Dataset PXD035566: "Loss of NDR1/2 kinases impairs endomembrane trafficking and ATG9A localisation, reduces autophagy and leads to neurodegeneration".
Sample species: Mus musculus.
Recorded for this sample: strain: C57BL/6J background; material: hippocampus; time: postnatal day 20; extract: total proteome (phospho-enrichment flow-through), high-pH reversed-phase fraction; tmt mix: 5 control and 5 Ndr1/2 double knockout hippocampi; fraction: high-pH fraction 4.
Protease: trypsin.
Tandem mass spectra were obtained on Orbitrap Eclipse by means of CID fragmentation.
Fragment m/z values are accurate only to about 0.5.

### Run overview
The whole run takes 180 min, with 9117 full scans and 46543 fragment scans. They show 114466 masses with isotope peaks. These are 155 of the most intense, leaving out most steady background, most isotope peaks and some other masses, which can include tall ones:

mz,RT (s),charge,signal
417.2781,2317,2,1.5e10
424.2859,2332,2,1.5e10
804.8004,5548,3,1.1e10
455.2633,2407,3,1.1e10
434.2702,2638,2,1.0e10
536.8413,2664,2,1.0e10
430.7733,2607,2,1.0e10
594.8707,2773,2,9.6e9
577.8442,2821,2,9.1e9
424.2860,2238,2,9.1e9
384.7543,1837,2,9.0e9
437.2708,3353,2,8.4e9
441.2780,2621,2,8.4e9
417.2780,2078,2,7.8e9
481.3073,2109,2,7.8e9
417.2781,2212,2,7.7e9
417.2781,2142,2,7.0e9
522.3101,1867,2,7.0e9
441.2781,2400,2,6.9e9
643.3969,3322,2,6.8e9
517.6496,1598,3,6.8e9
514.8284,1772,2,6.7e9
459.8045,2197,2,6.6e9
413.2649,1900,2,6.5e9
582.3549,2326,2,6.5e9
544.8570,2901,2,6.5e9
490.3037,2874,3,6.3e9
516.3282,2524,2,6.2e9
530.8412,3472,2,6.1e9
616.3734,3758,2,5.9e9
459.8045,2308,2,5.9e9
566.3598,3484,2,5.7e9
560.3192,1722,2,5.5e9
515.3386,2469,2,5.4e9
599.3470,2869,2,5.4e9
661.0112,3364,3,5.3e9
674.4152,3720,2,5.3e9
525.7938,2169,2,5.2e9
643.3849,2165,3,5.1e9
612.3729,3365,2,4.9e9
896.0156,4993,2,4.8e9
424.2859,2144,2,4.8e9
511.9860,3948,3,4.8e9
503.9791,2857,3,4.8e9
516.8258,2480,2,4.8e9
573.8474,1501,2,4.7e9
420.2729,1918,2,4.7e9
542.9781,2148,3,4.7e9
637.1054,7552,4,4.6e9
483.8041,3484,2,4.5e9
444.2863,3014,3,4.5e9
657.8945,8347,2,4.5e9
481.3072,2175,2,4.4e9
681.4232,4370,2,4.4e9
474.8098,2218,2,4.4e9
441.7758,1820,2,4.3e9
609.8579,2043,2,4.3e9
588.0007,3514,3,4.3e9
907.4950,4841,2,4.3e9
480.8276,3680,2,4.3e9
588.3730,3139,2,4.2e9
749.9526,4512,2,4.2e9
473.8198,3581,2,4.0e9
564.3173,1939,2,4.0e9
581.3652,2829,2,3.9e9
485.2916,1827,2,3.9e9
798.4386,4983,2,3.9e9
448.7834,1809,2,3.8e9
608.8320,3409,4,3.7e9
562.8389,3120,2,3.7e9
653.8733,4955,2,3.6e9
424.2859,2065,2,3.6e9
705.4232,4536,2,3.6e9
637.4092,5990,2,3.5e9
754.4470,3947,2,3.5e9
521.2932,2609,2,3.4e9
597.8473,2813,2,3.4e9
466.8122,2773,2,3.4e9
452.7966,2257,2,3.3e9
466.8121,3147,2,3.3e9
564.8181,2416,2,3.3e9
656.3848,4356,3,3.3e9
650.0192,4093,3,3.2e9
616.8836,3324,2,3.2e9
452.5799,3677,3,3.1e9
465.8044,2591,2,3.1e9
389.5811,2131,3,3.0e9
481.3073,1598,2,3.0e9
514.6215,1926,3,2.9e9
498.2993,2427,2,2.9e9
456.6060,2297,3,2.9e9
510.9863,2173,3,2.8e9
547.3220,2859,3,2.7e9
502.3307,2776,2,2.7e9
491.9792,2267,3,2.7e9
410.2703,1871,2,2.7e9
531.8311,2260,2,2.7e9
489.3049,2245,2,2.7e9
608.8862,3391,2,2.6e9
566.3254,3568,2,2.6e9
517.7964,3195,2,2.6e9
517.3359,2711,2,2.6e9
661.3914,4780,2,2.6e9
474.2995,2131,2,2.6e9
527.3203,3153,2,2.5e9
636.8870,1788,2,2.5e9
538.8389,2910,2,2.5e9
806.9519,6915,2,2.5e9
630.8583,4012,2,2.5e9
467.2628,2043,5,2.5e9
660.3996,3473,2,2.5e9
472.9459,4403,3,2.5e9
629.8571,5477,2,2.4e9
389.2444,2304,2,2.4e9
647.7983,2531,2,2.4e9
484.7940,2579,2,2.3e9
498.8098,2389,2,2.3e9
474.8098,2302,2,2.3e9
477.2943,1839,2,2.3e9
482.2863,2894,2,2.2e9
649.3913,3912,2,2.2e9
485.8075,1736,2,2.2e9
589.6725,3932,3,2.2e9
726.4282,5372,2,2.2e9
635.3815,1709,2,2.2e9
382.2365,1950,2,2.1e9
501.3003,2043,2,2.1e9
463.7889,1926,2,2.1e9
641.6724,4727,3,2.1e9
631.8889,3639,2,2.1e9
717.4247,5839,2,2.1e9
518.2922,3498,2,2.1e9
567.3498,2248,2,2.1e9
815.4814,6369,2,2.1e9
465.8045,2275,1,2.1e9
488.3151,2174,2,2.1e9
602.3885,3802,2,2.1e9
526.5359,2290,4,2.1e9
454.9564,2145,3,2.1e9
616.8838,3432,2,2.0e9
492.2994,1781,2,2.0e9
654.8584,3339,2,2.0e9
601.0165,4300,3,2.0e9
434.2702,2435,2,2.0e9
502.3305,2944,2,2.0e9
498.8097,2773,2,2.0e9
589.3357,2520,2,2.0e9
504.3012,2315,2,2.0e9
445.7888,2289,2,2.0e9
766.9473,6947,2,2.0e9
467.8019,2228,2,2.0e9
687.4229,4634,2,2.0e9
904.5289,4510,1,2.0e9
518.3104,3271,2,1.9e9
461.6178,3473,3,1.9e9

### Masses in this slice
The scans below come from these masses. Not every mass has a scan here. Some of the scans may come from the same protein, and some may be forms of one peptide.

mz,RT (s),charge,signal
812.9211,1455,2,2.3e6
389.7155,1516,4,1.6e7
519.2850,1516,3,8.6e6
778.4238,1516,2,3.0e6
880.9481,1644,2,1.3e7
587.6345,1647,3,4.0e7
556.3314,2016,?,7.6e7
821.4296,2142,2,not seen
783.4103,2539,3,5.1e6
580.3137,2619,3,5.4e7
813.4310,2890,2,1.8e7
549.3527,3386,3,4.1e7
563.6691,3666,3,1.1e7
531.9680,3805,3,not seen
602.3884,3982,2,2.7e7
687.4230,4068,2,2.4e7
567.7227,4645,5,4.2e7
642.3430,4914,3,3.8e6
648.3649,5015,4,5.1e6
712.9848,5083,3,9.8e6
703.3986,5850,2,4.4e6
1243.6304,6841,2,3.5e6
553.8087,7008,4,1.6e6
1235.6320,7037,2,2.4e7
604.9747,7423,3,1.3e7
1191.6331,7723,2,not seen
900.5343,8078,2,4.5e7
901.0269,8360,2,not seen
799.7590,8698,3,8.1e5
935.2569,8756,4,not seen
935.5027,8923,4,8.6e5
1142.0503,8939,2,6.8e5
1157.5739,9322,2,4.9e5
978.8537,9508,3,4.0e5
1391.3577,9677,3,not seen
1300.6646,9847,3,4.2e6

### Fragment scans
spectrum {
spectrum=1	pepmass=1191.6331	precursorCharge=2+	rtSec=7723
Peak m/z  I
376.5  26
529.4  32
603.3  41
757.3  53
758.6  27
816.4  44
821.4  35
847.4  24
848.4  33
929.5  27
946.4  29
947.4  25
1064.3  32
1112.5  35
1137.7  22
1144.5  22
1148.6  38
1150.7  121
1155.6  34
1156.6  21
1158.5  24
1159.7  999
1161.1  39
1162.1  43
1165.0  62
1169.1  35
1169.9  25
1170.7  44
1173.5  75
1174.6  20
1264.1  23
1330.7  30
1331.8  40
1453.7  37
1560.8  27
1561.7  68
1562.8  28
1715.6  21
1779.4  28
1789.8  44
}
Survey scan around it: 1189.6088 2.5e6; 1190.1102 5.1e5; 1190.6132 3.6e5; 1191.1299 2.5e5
Ranking: unassigned

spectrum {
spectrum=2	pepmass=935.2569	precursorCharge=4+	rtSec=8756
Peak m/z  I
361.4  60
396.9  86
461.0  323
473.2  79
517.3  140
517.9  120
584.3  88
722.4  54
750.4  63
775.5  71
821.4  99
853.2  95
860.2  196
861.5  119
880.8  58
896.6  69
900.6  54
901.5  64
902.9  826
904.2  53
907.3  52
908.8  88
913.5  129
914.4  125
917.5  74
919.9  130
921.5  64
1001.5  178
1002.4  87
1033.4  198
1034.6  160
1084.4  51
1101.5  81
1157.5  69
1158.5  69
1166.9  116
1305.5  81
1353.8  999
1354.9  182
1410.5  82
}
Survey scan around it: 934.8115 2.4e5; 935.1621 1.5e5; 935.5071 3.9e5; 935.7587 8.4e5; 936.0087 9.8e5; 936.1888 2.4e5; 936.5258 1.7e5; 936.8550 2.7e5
Ranking:
#1 (+229.16)-LIQHAQIPPEDSEIITNMAHLGVPIVTDSTLR - highly likely
Labelled peaks:
361.4	b4++
396.9	b5++
461.0	b6++
517.3	b7++
584.3	b3+
775.5	b5-NH3+
861.5	b21+++
902.9	y25+++
1001.5	y9+
1002.4	y9+ isotope
1033.4	b7+
1034.6	b7+ isotope

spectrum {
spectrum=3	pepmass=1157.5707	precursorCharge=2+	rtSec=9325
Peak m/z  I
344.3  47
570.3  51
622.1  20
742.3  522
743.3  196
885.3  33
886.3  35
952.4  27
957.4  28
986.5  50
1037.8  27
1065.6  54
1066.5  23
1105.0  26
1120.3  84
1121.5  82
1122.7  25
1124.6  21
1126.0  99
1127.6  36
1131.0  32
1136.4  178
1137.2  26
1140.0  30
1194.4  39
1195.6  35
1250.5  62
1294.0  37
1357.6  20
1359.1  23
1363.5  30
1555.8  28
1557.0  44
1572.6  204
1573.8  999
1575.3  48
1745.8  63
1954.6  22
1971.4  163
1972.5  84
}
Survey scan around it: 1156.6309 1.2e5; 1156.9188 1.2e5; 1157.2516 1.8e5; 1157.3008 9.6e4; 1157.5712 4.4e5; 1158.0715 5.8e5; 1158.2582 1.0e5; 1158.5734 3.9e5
Ranking:
#1 (+229.16)-NPEGDPLLEYSTFNFWR - almost certain
Labelled peaks:
344.3	b1+
570.3	b3+
622.1	y4+
742.3	b5+
743.3	b5+ isotope
952.4	b7+
957.4	y7+
1065.6	b8+
1066.5	b8+ isotope
1120.3	y8+
1194.4	b9+
1195.6	b9+ isotope
1357.6	b10+
1555.8	y12-NH3+
1572.6	y12+

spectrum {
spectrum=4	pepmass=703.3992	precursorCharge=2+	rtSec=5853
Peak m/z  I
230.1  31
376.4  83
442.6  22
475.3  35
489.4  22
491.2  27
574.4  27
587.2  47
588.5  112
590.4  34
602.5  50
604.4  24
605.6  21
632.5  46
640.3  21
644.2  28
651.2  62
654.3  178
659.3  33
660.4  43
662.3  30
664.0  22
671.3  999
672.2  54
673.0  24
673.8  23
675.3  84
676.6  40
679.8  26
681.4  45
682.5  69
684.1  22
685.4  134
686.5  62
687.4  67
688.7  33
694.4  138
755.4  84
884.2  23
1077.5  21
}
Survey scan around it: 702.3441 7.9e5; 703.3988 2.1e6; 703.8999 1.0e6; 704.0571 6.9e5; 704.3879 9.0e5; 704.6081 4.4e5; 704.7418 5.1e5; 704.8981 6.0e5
Ranking:
#1 (+229.16)-VLVVDQ(+0.98)LSM(+15.99)R - about even
Labelled peaks:
640.3	b4+
651.2	y5+
694.4	parent-H2O++
755.4	b5+
1077.5	y9+

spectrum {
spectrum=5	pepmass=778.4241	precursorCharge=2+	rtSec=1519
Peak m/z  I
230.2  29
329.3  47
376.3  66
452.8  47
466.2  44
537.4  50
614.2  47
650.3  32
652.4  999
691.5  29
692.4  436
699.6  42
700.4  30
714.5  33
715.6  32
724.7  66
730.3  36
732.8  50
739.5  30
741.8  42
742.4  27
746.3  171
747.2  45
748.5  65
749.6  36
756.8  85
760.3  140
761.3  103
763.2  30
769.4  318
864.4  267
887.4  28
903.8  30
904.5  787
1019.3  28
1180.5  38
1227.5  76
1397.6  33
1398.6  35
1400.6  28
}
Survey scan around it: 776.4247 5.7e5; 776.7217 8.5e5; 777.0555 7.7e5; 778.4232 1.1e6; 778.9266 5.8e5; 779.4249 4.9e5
Ranking:
#1 (+229.16)-VHADPDC(+57.02)RK(+229.16) - almost certain
Labelled peaks:
329.3	b1+
376.3	y1+
452.8	y5++
466.2	b2+
537.4	b3+
614.2	y8++
652.4	b4+
692.4	y3+
769.4	parent-H2O++
864.4	b6+
887.4	y5-NH3+
904.5	y5+
1180.5	b8+
1227.5	y8+

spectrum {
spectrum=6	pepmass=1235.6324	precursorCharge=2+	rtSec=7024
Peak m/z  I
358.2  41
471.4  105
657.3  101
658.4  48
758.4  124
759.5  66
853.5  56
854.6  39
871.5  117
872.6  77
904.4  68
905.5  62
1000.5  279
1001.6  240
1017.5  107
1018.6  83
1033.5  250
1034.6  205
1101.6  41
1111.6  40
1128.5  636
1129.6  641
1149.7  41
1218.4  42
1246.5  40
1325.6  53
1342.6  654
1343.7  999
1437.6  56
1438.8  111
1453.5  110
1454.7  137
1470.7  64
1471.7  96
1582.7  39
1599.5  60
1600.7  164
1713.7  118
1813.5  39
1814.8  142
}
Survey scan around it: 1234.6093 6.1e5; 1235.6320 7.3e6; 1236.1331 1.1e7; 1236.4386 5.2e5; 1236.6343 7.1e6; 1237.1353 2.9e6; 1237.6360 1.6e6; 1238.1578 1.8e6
Ranking:
#1 (+229.16)-QIWTLEQPPDEAGSAAVC(+57.02)LR - highly likely
Labelled peaks:
358.2	b1+
471.4	b2+
657.3	b3+
658.4	b3+ isotope
758.4	b4+
759.5	b4+ isotope
853.5	b5-H2O+
854.6	b5-H2O+ isotope
871.5	b5+
872.6	b5+ isotope
904.4	y9+
1000.5	b6+
1033.5	y10+
1034.6	y10+ isotope
1111.6	b7-NH3+
1128.5	b7+
1325.6	y13-NH3+
1342.6	y13+
1437.6	b10+
1470.7	y14+
1582.7	y15-NH3+

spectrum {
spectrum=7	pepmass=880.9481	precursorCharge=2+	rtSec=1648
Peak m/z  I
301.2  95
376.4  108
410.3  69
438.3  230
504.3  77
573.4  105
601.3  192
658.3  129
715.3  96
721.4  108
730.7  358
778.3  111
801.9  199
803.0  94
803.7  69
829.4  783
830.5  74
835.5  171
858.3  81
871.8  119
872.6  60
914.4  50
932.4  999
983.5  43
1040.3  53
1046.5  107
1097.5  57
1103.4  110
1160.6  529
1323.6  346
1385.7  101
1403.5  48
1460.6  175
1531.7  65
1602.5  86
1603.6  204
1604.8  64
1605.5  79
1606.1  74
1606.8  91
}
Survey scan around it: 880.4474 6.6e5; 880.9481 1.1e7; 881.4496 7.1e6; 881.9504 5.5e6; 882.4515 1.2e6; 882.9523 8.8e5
Ranking:
#1 (+229.16)-AHYGGNPGGGC(+57.02)GAK(+229.16) - almost certain
Labelled peaks:
301.2	b1+
376.4	y1+
410.3	a2+
438.3	b2+
504.3	y3+
573.4	a3+
601.3	b3+
658.3	b4+
715.3	b5+
721.4	y5+
730.7	y13++
778.3	y6+
829.4	b6+
830.5	b6+ isotope
835.5	y7+
871.8	parent-H2O++
914.4	y8-H2O+
932.4	y8+
983.5	b8+
1040.3	b9+
1046.5	y9+
1097.5	b10+
1103.4	y10+
1160.6	y11+
1323.6	y12+
1385.7	b13+
1460.6	y13+

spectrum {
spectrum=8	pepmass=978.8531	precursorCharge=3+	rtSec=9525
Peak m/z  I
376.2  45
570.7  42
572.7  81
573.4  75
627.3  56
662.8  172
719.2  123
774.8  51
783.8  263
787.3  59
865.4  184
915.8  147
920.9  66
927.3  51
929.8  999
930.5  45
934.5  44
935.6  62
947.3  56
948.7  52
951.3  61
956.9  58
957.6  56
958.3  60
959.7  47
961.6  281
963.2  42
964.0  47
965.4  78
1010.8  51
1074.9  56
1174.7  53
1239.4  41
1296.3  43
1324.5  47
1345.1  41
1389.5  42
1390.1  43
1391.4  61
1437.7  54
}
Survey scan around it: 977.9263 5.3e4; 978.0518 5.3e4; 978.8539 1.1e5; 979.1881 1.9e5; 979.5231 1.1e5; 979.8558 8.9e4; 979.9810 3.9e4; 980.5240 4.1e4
Ranking:
#1 (+229.16)-DLESLQTAEQSLMDLQERLEK(+229.16) - highly likely
Labelled peaks:
376.2	y1+
572.7	y7++
783.8	y18+++
915.8	y13-H2O++ or b6+
1010.8	y15++
1174.7	y18++
1239.4	y19++

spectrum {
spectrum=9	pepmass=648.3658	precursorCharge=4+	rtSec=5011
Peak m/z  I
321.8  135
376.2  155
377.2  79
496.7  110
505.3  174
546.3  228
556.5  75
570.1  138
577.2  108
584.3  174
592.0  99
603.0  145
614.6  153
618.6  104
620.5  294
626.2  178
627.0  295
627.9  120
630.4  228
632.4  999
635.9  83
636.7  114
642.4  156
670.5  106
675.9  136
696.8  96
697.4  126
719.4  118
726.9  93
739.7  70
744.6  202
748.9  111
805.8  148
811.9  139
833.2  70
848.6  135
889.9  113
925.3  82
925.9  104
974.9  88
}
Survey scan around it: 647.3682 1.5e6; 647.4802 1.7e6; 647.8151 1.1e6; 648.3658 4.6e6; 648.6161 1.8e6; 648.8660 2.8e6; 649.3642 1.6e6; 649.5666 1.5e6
Ranking:
#1 (+229.16)-ELM(+15.99)QEQVHVLGVGLAVHEK(+229.16) - almost certain
Labelled peaks:
321.8	y3++
376.2	y1+
505.3	y2+
570.1	y9++
642.4	y3+
670.5	b9++
675.9	y11++
726.9	b10++
744.6	y12++
889.9	b14++
925.3	y6+ or b15++
974.9	b16++

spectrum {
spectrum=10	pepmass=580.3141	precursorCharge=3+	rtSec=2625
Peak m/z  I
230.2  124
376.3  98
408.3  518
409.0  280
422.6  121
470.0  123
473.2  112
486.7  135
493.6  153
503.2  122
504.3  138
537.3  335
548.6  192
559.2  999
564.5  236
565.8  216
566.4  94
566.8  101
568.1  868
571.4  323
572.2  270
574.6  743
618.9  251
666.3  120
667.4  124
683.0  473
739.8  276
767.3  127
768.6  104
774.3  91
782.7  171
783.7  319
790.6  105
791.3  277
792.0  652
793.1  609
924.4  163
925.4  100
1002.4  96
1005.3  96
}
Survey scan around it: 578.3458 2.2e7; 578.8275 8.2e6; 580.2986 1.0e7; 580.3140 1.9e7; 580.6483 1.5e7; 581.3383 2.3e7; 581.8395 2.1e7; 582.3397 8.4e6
Ranking:
#1 (+229.16)-ERISEQTYQLSR - almost certain
Labelled peaks:
486.7	b6++
503.2	y4+
537.3	b7++
574.6	parent-H2O+++
618.9	b8++
666.3	y5+
683.0	b9++
739.8	b10++
767.3	y6+

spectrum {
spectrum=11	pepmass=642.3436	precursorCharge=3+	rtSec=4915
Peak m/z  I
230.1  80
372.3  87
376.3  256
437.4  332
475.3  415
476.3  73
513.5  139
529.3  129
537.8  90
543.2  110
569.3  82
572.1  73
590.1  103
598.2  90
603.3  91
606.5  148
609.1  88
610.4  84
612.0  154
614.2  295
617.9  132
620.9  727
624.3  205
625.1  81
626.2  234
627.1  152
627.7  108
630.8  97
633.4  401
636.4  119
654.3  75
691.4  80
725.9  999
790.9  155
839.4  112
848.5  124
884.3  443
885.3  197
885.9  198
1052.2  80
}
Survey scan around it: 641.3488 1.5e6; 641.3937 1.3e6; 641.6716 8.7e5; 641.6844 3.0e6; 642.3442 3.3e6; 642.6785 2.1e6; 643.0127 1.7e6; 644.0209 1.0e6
Ranking:
#1 (+229.16)-DRLELW(+31.99)C(+57.02)TDVK(+229.16) - highly likely
Labelled peaks:
372.3	b4++
376.3	y1+
475.3	y2+
476.3	y2+ isotope
537.8	b6++
572.1	y3-H2O+
590.1	y3+
614.2	b3+
617.9	b7++
636.4	parent-H2O+++
691.4	y4+
725.9	b9++
790.9	y10++

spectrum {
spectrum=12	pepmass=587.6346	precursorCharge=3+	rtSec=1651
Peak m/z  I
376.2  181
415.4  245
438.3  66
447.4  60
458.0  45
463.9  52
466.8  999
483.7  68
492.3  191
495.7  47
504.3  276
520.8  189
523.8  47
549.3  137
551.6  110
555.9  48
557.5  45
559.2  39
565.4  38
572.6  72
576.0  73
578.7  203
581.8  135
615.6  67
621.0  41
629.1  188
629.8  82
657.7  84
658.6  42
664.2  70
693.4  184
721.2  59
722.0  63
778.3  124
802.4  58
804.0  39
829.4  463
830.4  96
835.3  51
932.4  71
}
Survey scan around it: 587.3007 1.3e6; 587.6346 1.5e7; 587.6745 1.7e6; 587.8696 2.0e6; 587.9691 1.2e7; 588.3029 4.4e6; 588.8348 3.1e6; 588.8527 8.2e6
Same neutral mass as scan 7, in a different charge state and at about the same time. The peaks in common include scan 7's b2+, b6+, y1+, y3+, y6+, y7+ and y8+.
Ranking:
#1 (+229.16)-AHYGGNPGGGC(+57.02)GAK(+229.16) - almost certain
Labelled peaks:
376.2	y1+
415.4	b6++
438.3	b2+
447.4	y2+
463.9	b7++
466.8	y8++
492.3	b8++
504.3	y3+
520.8	b9++
523.8	y9++
549.3	b10++
581.8	parent-H2O+++
629.1	b11++
657.7	b12++
664.2	y4+
693.4	b13++
778.3	y6+
829.4	b6+
830.4	b6+ isotope
835.3	y7+
932.4	y8+

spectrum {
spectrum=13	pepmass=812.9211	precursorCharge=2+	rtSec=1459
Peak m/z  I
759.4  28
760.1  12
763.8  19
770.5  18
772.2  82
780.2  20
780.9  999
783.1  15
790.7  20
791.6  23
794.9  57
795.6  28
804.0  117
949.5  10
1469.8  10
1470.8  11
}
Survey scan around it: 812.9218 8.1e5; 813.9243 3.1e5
Ranking:
#1 (+229.16)-M(+15.99)NGQASGTEQK(+229.16) - about even
Labelled peaks:
791.6	y5+
804.0	parent-H2O++

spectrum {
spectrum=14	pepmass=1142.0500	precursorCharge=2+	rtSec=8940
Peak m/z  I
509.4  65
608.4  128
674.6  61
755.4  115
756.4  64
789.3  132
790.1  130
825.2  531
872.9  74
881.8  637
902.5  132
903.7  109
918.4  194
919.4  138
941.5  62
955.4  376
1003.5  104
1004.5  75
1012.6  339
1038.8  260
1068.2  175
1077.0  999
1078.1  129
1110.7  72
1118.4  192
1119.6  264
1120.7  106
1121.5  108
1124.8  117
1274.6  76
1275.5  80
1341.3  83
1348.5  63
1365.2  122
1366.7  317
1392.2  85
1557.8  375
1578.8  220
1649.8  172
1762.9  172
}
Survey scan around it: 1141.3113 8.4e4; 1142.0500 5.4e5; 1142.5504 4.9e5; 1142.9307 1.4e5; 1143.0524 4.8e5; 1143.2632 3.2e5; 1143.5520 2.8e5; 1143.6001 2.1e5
Ranking:
#1 (+229.16)-AAHVFFTDSC(+57.02)PDALFNEL - almost certain
Labelled peaks:
509.4	b3+
608.4	b4+
755.4	b5+
756.4	b5+ isotope
789.3	b12++
825.2	b13++
881.8	b14++
902.5	b6+
918.4	y8+
919.4	y8+ isotope
955.4	b15++
1003.5	b7+
1004.5	b7+ isotope
1077.0	b17++
1118.4	b8+
1348.5	b10-NH3+

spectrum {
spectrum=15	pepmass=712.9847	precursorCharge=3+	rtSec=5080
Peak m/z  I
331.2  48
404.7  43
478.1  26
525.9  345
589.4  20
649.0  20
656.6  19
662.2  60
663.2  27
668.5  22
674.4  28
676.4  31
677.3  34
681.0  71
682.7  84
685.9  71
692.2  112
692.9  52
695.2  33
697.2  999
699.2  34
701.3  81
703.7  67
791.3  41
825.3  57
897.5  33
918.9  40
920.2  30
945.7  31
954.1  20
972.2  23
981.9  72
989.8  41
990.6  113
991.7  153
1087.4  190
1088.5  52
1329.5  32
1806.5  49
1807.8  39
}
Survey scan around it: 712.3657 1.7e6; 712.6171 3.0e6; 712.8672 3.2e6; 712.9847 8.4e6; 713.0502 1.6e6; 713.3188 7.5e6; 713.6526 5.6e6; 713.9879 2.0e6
Ranking:
#1 (+229.16)-NASC(+57.02)YFDIEW(+15.99)C(+57.02)DRR - more likely than not
Labelled peaks:
331.2	y2+
404.7	y5++
525.9	y7++
662.2	b4+
663.2	b4+ isotope
791.3	y5-NH3+
825.3	b5+
897.5	y13++
920.2	y6-NH3+
972.2	b6+
981.9	b13++
1087.4	b7+
1088.5	b7+ isotope
1329.5	b9+
1806.5	b12+

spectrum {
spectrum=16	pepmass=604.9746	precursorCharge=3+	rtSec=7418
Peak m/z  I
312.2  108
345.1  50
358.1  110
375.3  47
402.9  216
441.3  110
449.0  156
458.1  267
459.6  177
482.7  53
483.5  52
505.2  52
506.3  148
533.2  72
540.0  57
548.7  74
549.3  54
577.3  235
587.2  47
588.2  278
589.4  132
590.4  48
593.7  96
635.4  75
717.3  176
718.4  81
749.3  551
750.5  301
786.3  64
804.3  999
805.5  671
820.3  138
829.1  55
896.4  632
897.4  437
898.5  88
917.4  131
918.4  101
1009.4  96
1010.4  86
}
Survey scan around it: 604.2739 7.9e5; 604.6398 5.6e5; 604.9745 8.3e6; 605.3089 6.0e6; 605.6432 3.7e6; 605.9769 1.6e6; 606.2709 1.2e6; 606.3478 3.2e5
Ranking:
#1 (+229.16)-LYENFISEFEHR - almost certain
Labelled peaks:
312.2	y2+
375.3	b4++
402.9	y6++
441.3	y3+
459.6	y7++
505.2	b6++
506.3	b2+
548.7	b7++
588.2	y4+
589.4	y4+ isotope
635.4	b3+
717.3	y5+
718.4	y5+ isotope
749.3	b4+
750.5	b4+ isotope
786.3	y6-H2O+
804.3	y6+
805.5	y6+ isotope
820.3	b11++
896.4	b5+
897.4	b5+ isotope
917.4	y7+
1009.4	b6+

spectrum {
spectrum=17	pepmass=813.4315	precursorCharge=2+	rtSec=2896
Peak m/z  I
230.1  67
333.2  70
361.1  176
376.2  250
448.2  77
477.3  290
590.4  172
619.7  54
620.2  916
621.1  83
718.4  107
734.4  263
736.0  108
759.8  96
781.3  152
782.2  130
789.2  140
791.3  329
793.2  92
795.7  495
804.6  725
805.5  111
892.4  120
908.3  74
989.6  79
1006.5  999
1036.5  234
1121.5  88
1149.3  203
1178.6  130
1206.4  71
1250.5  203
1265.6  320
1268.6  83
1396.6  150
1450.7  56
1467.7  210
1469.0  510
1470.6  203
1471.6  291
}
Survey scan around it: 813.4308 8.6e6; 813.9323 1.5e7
Ranking:
#1 (+229.16)-MSGDNSSQLTK(+229.16) - almost certain
Labelled peaks:
333.2	a1+
361.1	b1+
376.2	y1+
448.2	b2+
477.3	y2+
590.4	y3+
620.2	b4+
621.1	b4+ isotope
718.4	y4+
734.4	b5+
804.6	parent-H2O++
892.4	y6+
908.3	b7+
989.6	y7-NH3+
1006.5	y7+
1036.5	b8+
1121.5	y8+
1149.3	b9+
1178.6	y9+
1250.5	b10+
1265.6	y10+

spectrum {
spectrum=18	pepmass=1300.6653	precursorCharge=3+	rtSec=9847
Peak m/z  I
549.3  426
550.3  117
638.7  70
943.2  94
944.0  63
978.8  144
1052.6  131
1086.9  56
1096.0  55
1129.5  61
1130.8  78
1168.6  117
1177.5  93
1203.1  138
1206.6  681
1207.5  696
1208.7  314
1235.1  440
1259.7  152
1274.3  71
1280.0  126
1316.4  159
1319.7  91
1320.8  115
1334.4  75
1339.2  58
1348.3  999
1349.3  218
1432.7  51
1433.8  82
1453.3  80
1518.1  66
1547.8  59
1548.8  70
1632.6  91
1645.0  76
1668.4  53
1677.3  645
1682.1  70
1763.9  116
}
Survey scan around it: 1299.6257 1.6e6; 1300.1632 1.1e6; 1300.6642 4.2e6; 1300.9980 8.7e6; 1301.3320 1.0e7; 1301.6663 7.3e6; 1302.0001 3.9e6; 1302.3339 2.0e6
Ranking:
#1 (+229.16)-GFDPSSPVLHELTFQAM(+15.99)SYDLLPIENDVYK(+229.16) - highly likely
Labelled peaks:
549.3	b3+
550.3	b3+ isotope
943.2	b15++
978.8	b16++
1096.0	b18++
1129.5	b9+
1177.5	b19++
1206.6	y8+
1319.7	y9+
1432.7	y10+
1433.8	y22-H2O++
1547.8	y11+
1548.8	y11+ isotope

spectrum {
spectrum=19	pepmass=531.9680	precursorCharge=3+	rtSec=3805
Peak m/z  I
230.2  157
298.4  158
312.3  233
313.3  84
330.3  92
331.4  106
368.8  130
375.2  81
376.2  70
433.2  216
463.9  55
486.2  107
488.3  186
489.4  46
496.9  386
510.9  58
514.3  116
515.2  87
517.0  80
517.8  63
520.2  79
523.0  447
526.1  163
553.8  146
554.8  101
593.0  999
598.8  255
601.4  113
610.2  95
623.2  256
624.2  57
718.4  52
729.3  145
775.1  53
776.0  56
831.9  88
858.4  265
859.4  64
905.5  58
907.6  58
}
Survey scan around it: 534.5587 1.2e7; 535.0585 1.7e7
Ranking:
#1 (+229.16)-QQHIEQLLAER - almost certain
Labelled peaks:
312.3	b3++
368.8	b4++
375.2	y3+
433.2	b5++
486.2	b2+ or y8++
488.3	y4+ or b6-H2O++
496.9	b6++
526.1	parent-H2O+++
553.8	b7++
601.4	b8-H2O++ or y5+
623.2	b3+
624.2	b3+ isotope
718.4	b4-H2O+
729.3	y6+
858.4	y7+
859.4	y7+ isotope

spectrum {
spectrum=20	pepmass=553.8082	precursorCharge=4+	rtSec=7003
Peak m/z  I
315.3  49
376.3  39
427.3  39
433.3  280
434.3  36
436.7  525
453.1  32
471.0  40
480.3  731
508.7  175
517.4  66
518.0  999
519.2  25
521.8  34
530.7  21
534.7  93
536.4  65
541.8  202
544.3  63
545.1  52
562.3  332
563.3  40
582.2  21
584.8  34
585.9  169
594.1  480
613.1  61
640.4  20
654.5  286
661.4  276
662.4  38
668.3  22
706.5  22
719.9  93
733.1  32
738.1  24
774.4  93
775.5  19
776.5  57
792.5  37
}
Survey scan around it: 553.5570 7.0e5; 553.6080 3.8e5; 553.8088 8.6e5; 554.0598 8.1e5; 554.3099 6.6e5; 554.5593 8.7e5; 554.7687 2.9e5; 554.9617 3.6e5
Ranking:
#1 (+229.16)-ARGDLEEAVHMLVEGK(+229.16) - almost certain
Labelled peaks:
376.3	y1+
433.3	y2+
434.3	y2+ isotope
436.7	b10+++ or b6++
480.3	b11+++
518.0	b12+++
536.4	b8++
544.3	y3-H2O+
562.3	y3+
563.3	y3+ isotope
585.9	b9++
594.1	b14+++
654.5	b10++
661.4	y4+
662.4	y4+ isotope
719.9	b11++
774.4	y5+
775.5	y5+ isotope
776.5	b12++
792.5	y12++

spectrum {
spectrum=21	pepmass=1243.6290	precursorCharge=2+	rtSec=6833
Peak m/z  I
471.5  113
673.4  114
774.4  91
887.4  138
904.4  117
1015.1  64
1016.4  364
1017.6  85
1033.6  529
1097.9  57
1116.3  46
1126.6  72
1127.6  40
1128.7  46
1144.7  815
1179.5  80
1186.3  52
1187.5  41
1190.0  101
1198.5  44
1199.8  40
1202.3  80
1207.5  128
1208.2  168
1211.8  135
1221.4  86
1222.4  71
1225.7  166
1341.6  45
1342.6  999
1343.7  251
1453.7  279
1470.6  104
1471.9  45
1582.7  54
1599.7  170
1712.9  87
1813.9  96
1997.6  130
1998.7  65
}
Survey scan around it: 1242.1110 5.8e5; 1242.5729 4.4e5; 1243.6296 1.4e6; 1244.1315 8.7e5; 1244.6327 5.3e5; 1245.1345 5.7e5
Ranking:
#1 (+229.16)-QIW(+15.99)TLEQPPDEAGSAAVC(+57.02)LR - about even
Labelled peaks:
471.5	b2+
673.4	b3+
774.4	b4+
887.4	b5+
904.4	y9+
1016.4	b6+
1017.6	b6+ isotope
1033.6	y10+
1126.6	b7-H2O+
1144.7	b7+
1342.6	y13+
1343.7	y13+ isotope
1453.7	b10+
1470.6	y14+
1599.7	y15+
1712.9	y16+
1813.9	y17+

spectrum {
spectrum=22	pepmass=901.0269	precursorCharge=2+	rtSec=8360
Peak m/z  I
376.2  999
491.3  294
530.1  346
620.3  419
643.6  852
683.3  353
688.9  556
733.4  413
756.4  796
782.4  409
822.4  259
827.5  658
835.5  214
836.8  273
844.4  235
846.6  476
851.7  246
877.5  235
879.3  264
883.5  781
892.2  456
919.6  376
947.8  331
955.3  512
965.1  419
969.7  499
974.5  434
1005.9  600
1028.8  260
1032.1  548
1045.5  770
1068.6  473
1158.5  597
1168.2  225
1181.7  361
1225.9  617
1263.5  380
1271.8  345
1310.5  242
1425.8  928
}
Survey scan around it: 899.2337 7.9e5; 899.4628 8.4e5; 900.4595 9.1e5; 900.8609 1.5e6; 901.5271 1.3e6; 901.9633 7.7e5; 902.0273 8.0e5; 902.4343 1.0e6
Ranking:
#1 (+229.16)-DNALLAQLIQ(+0.98)DK(+229.16) - almost certain
Labelled peaks:
376.2	y1+
491.3	y2+
530.1	b3+
620.3	y3+
733.4	y4+
756.4	b5+
827.5	b6+
846.6	y5+
892.2	parent-H2O++
974.5	y6+
1045.5	y7+
1068.6	b8+
1158.5	y8+
1181.7	b9+
1271.8	y9+
1310.5	b10+
1425.8	b11+

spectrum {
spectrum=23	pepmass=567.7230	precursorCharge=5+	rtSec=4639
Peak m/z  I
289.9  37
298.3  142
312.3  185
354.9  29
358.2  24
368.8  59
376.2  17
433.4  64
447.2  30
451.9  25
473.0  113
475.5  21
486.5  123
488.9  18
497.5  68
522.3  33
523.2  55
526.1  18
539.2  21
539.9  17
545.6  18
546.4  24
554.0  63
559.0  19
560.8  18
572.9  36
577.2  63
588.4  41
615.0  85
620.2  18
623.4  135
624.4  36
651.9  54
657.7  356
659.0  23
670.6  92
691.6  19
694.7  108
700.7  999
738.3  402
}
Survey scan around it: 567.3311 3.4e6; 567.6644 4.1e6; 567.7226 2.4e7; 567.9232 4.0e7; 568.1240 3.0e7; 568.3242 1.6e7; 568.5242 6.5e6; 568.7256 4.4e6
Against scan 19, this peptide measures about 1240.70 Da heavier. Shared peaks include scan 19's b3+, b3++, b4++, b5++ and b7++.
Ranking:
#1 (+229.16)-QQHIEQLLAERDLERAEVAK(+229.16) - almost certain
Labelled peaks:
312.3	b3++
368.8	b4++
433.4	b5++
473.0	y10+++
486.5	b2+
546.4	y3+
554.0	b7++
615.0	y14+++
623.4	b3+
624.4	b3+ isotope
657.7	y15+++
700.7	y16+++
738.3	y17+++

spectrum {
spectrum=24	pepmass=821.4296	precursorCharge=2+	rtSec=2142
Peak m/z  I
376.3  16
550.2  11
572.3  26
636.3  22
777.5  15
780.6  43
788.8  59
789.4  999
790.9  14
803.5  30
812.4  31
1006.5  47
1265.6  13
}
Compared with scan 17, the neutral mass is about 16.00 Da heavier. The peaks in common include that scan's y1+, y7+ and y10+. Shifted by that mass: scan 17's b4+ to 636.3.
Ranking:
#1 (+229.16)-M(+15.99)SGDNSSQLTK(+229.16) - highly likely
Labelled peaks:
376.3	y1+
572.3	y3-H2O+
636.3	b4+
812.4	parent-H2O++
1006.5	y7+
1265.6	y10+

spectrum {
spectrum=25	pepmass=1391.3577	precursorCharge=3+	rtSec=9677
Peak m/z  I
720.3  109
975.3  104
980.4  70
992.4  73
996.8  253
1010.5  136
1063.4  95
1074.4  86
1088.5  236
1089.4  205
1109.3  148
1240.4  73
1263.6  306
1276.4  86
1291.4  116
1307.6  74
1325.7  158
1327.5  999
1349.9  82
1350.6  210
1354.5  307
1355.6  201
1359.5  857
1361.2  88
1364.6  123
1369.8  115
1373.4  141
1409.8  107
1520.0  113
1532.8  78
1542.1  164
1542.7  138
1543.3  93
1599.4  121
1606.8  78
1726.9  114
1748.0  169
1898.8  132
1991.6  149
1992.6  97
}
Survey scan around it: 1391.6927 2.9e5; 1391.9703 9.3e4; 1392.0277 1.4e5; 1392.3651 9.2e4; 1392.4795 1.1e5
Ranking:
#1 (+229.16)-NYNVPYEPDSVVM(+15.99)AEAPVGVETDLIDVGFTDDVK(+229.16) - about even
Labelled peaks:
720.3	b4+
980.4	b6+
992.4	y7-H2O+
1010.5	y7+
1074.4	y18++
1109.3	b7+ or y8+
1606.8	b12+
1726.9	y30++
1898.8	b33++

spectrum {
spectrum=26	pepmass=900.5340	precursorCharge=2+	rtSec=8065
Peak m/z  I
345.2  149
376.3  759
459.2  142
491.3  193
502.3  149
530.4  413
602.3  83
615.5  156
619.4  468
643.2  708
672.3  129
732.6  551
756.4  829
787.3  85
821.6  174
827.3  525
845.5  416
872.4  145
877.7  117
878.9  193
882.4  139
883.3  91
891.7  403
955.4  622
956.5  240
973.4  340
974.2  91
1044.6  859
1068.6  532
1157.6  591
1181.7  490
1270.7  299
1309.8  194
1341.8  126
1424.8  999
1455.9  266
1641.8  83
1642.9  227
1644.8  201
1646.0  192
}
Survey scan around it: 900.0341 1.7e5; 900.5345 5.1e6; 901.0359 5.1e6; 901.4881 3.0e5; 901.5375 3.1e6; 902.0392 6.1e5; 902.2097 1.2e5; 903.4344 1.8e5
Compared with scan 22, the neutral mass is about 0.99 Da lighter. The peaks in common include scan 22's b3+, b5+, b6+, b8+, b9+, y1+ and y2+.
Ranking:
#1 (+229.16)-DNALLAQLIQDK(+229.16) - almost certain
Labelled peaks:
345.2	b1+
376.3	y1+
459.2	b2+
491.3	y2+
502.3	a3+
530.4	b3+
602.3	y3-NH3+
615.5	a4+
619.4	y3+
643.2	b4+
732.6	y4+
756.4	b5+
827.3	b6+
845.5	y5+
891.7	parent-H2O++
955.4	b7+
956.5	b7+ isotope
973.4	y6+
974.2	y6+ isotope
1044.6	y7+
1068.6	b8+
1157.6	y8+
1181.7	b9+
1270.7	y9+
1309.8	b10+
1341.8	y10+
1424.8	b11+
1455.9	y11+

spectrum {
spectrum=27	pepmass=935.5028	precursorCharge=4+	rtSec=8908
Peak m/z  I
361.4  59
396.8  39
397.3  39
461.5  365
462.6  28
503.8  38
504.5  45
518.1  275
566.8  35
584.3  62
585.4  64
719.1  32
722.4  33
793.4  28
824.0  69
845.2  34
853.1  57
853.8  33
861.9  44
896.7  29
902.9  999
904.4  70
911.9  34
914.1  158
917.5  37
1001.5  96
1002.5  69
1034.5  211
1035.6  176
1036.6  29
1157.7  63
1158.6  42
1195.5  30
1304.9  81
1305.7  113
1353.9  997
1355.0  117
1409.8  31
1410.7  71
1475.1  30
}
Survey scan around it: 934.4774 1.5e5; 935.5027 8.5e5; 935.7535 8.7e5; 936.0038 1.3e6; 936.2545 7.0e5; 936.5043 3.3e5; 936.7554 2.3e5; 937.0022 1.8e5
Compared with scan 2, the neutral mass is about 0.98 Da heavier. The peaks in common include that scan's b5++, y9+ and y25+++.
Ranking:
#1 (+229.16)-LIQ(+0.98)HAQIPPEDSEIITNMAHLGVPIVTDSTLR - more likely than not
#2 (+229.16)-LIQHAQ(+0.98)IPPEDSEIITNMAHLGVPIVTDSTLR - less likely
Too few site-determining ions to place the modification firmly.
Labelled peaks under the best match:
397.3	b5++
461.5	b6++
518.1	b7++
585.4	b3+
722.4	b4+
793.4	b5+
902.9	y25+++
1001.5	y9+
1002.5	y9+ isotope
1034.5	b7+
1035.6	b7+ isotope
1157.7	y11+
1158.6	y11+ isotope
1304.9	y24++

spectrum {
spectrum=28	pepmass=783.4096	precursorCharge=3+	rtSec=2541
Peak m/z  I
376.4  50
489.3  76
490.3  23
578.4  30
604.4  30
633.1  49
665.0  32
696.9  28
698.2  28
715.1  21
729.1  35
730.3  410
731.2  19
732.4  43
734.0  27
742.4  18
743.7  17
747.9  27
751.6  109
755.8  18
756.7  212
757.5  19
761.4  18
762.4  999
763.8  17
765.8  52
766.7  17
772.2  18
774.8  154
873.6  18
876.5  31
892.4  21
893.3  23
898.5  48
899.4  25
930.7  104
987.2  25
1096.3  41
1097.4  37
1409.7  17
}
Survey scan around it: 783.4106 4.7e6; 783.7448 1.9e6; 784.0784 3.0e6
Ranking:
#1 (+229.16)-K(+229.16)M(+15.99)ETSYNQC(+57.02)QDLK(+229.16) - highly likely
Labelled peaks:
376.4	y1+
489.3	y2+
490.3	y2+ isotope
604.4	y3+
665.0	b7++
729.1	b8++
732.4	y4+
892.4	y5+
930.7	b11++
987.2	b12++

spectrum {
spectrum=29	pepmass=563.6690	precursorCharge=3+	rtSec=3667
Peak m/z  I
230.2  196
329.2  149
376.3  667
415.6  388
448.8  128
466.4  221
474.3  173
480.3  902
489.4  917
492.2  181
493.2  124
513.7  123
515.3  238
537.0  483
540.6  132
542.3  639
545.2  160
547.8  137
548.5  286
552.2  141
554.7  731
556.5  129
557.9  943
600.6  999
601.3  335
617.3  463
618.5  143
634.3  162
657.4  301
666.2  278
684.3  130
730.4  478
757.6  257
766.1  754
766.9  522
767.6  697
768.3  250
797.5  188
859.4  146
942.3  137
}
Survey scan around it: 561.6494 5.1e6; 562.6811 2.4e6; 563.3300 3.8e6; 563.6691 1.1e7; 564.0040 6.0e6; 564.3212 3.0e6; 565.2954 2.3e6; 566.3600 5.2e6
Ranking:
#1 (+229.16)-ERSVEELQLK(+229.16) - almost certain
Labelled peaks:
376.3	y1+
415.6	b5++
480.3	b6++
489.4	y2+
515.3	b2+
537.0	b7++
557.9	parent-H2O+++
600.6	b8++
617.3	y3+
618.5	y3+ isotope
657.4	b9++
666.2	y9++
730.4	y4+
859.4	y5+

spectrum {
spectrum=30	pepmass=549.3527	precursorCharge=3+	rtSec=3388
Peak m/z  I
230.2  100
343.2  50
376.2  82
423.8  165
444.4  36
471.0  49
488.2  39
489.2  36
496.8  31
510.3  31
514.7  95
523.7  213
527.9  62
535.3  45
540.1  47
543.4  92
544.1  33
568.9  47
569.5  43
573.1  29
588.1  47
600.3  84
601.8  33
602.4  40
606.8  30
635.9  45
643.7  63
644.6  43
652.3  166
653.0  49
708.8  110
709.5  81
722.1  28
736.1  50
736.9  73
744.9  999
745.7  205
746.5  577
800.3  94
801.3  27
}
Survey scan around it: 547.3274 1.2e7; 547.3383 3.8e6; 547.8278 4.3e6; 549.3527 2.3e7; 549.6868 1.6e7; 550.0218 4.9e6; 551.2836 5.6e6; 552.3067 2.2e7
Ranking:
#1 (+229.16)-LQEAEIK(+229.16)K(+229.16) - almost certain
Labelled peaks:
343.2	b1+
376.2	y1+
423.8	y3++
488.2	y4++
514.7	y5-H2O++
523.7	y5++
543.4	parent-H2O+++
600.3	b3+
635.9	b7++
652.3	y7++
800.3	b5+
801.3	b5+ isotope

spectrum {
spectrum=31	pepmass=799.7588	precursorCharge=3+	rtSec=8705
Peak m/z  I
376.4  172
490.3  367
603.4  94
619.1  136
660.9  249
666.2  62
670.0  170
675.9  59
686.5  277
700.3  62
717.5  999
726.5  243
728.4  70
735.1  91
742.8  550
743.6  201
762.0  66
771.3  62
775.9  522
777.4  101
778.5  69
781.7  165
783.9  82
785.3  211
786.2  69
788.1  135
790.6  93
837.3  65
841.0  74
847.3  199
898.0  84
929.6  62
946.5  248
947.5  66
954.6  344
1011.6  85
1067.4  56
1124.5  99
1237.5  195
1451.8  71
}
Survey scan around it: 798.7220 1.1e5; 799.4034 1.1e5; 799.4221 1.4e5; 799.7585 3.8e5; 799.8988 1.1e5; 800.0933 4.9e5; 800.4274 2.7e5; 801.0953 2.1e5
Ranking:
#1 (+229.16)-MTDIM(+15.99)TEGITIVEDINK(+229.16) - about even
#2 (+229.16)-M(+15.99)TDIMTEGITIVEDINK(+229.16) - about even
Too few site-determining ions to place the modification firmly.
Labelled peaks under the best match:
376.4	y1+
490.3	y2+
603.4	y3+
619.1	b9++
660.9	b10-H2O++
666.2	y10++
670.0	b10++
700.3	y4-H2O+
717.5	b11-H2O++
726.5	b11++
775.9	b12++
837.3	b5+
847.3	y5+
898.0	b14++
929.6	y6-NH3+
946.5	y6+
947.5	y6+ isotope
954.6	b15++
1011.6	b16++
1067.4	b7+
1124.5	b8+
1237.5	b9+
1451.8	b11+

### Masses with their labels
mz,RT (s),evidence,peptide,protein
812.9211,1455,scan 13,(+229.16)-M(+15.99)NGQASGTEQK(+229.16) (uncertain),"Mllt11, if the peptide is right"
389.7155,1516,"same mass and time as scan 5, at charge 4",(+229.16)-VHADPDC(+57.02)RK(+229.16),Psd
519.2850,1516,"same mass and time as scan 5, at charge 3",(+229.16)-VHADPDC(+57.02)RK(+229.16),Psd
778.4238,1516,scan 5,(+229.16)-VHADPDC(+57.02)RK(+229.16),Psd
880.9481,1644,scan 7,(+229.16)-AHYGGNPGGGC(+57.02)GAK(+229.16),Lrrc4b
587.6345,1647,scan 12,(+229.16)-AHYGGNPGGGC(+57.02)GAK(+229.16),Lrrc4b
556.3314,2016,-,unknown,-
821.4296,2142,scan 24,(+229.16)-M(+15.99)SGDNSSQLTK(+229.16),Clip1
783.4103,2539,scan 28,(+229.16)-K(+229.16)M(+15.99)ETSYNQC(+57.02)QDLK(+229.16),Clip1
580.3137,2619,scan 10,(+229.16)-ERISEQTYQLSR,Stxbp1
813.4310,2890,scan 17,(+229.16)-MSGDNSSQLTK(+229.16),Clip1
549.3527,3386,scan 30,(+229.16)-LQEAEIK(+229.16)K(+229.16),a variant or close relative of Clip1
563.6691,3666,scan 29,(+229.16)-ERSVEELQLK(+229.16),Clip1
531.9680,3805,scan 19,(+229.16)-QQHIEQLLAER,Clip1 (or a close relative)
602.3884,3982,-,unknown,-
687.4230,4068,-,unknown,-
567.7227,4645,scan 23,(+229.16)-QQHIEQLLAERDLERAEVAK(+229.16),Clip1 (or a close relative)
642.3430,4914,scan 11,(+229.16)-DRLELW(+31.99)C(+57.02)TDVK(+229.16),Psmd13
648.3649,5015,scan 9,(+229.16)-ELM(+15.99)QEQVHVLGVGLAVHEK(+229.16),Dock3
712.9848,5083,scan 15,(+229.16)-NASC(+57.02)YFDIEW(+15.99)C(+57.02)DRR (uncertain),"Fscn1, if the peptide is right"
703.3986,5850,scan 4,(+229.16)-VLVVDQ(+0.98)LSM(+15.99)R (only a guess),"Stxbp1, if the peptide is right"
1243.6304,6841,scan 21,(+229.16)-QIW(+15.99)TLEQPPDEAGSAAVC(+57.02)LR (only a guess),"Fscn1, if the peptide is right"
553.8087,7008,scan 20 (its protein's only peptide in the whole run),(+229.16)-ARGDLEEAVHMLVEGK(+229.16),Cuedc2 (rests on one peptide)
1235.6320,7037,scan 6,(+229.16)-QIWTLEQPPDEAGSAAVC(+57.02)LR,Fscn1
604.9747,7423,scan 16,(+229.16)-LYENFISEFEHR,Psmd13
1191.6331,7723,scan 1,unknown,-
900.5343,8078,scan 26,(+229.16)-DNALLAQLIQDK(+229.16),Stxbp1
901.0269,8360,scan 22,(+229.16)-DNALLAQLIQ(+0.98)DK(+229.16),Stxbp1
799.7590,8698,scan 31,(+229.16)-MTDIM(+15.99)TEGITIVEDINK(+229.16) (site uncertain),Stxbp1
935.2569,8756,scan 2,(+229.16)-LIQHAQIPPEDSEIITNMAHLGVPIVTDSTLR,Stxbp1
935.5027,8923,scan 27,(+229.16)-LIQ(+0.98)HAQIPPEDSEIITNMAHLGVPIVTDSTLR (site uncertain),Stxbp1
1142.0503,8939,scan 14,(+229.16)-AAHVFFTDSC(+57.02)PDALFNEL,Stxbp1
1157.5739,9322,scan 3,(+229.16)-NPEGDPLLEYSTFNFWR,Mllt11
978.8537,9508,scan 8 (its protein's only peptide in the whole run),(+229.16)-DLESLQTAEQSLMDLQERLEK(+229.16),Stim2 (rests on one peptide)
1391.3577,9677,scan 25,(+229.16)-NYNVPYEPDSVVM(+15.99)AEAPVGVETDLIDVGFTDDVK(+229.16) (uncertain),"Ist1, if the peptide is right"
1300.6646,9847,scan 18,(+229.16)-GFDPSSPVLHELTFQAM(+15.99)SYDLLPIENDVYK(+229.16),Stxbp1

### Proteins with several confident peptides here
- Scans 2, 10, 14, 18, 22, 26, 27 and 31: 6 peptides of Syntaxin-binding protein 1 (Stxbp1, O08599). These scans cover residues 47-63, 101-118, 197-208, 236-265, 426-457 and 466-477 of its 594 residues. Scan 4 may belong here too.
- Scans 11 and 16: 2 peptides of 26S proteasome non-ATPase regulatory subunit 13 (Psmd13, Q9WVJ2). These scans cover residues 59-70 and 351-361 of its 376 residues.
- Scans 17, 19, 23, 24, 28, 29 and 30: 6 peptides of CAP-Gly domain-containing linker protein 1 (Clip1, Q922J3) or of its close relatives.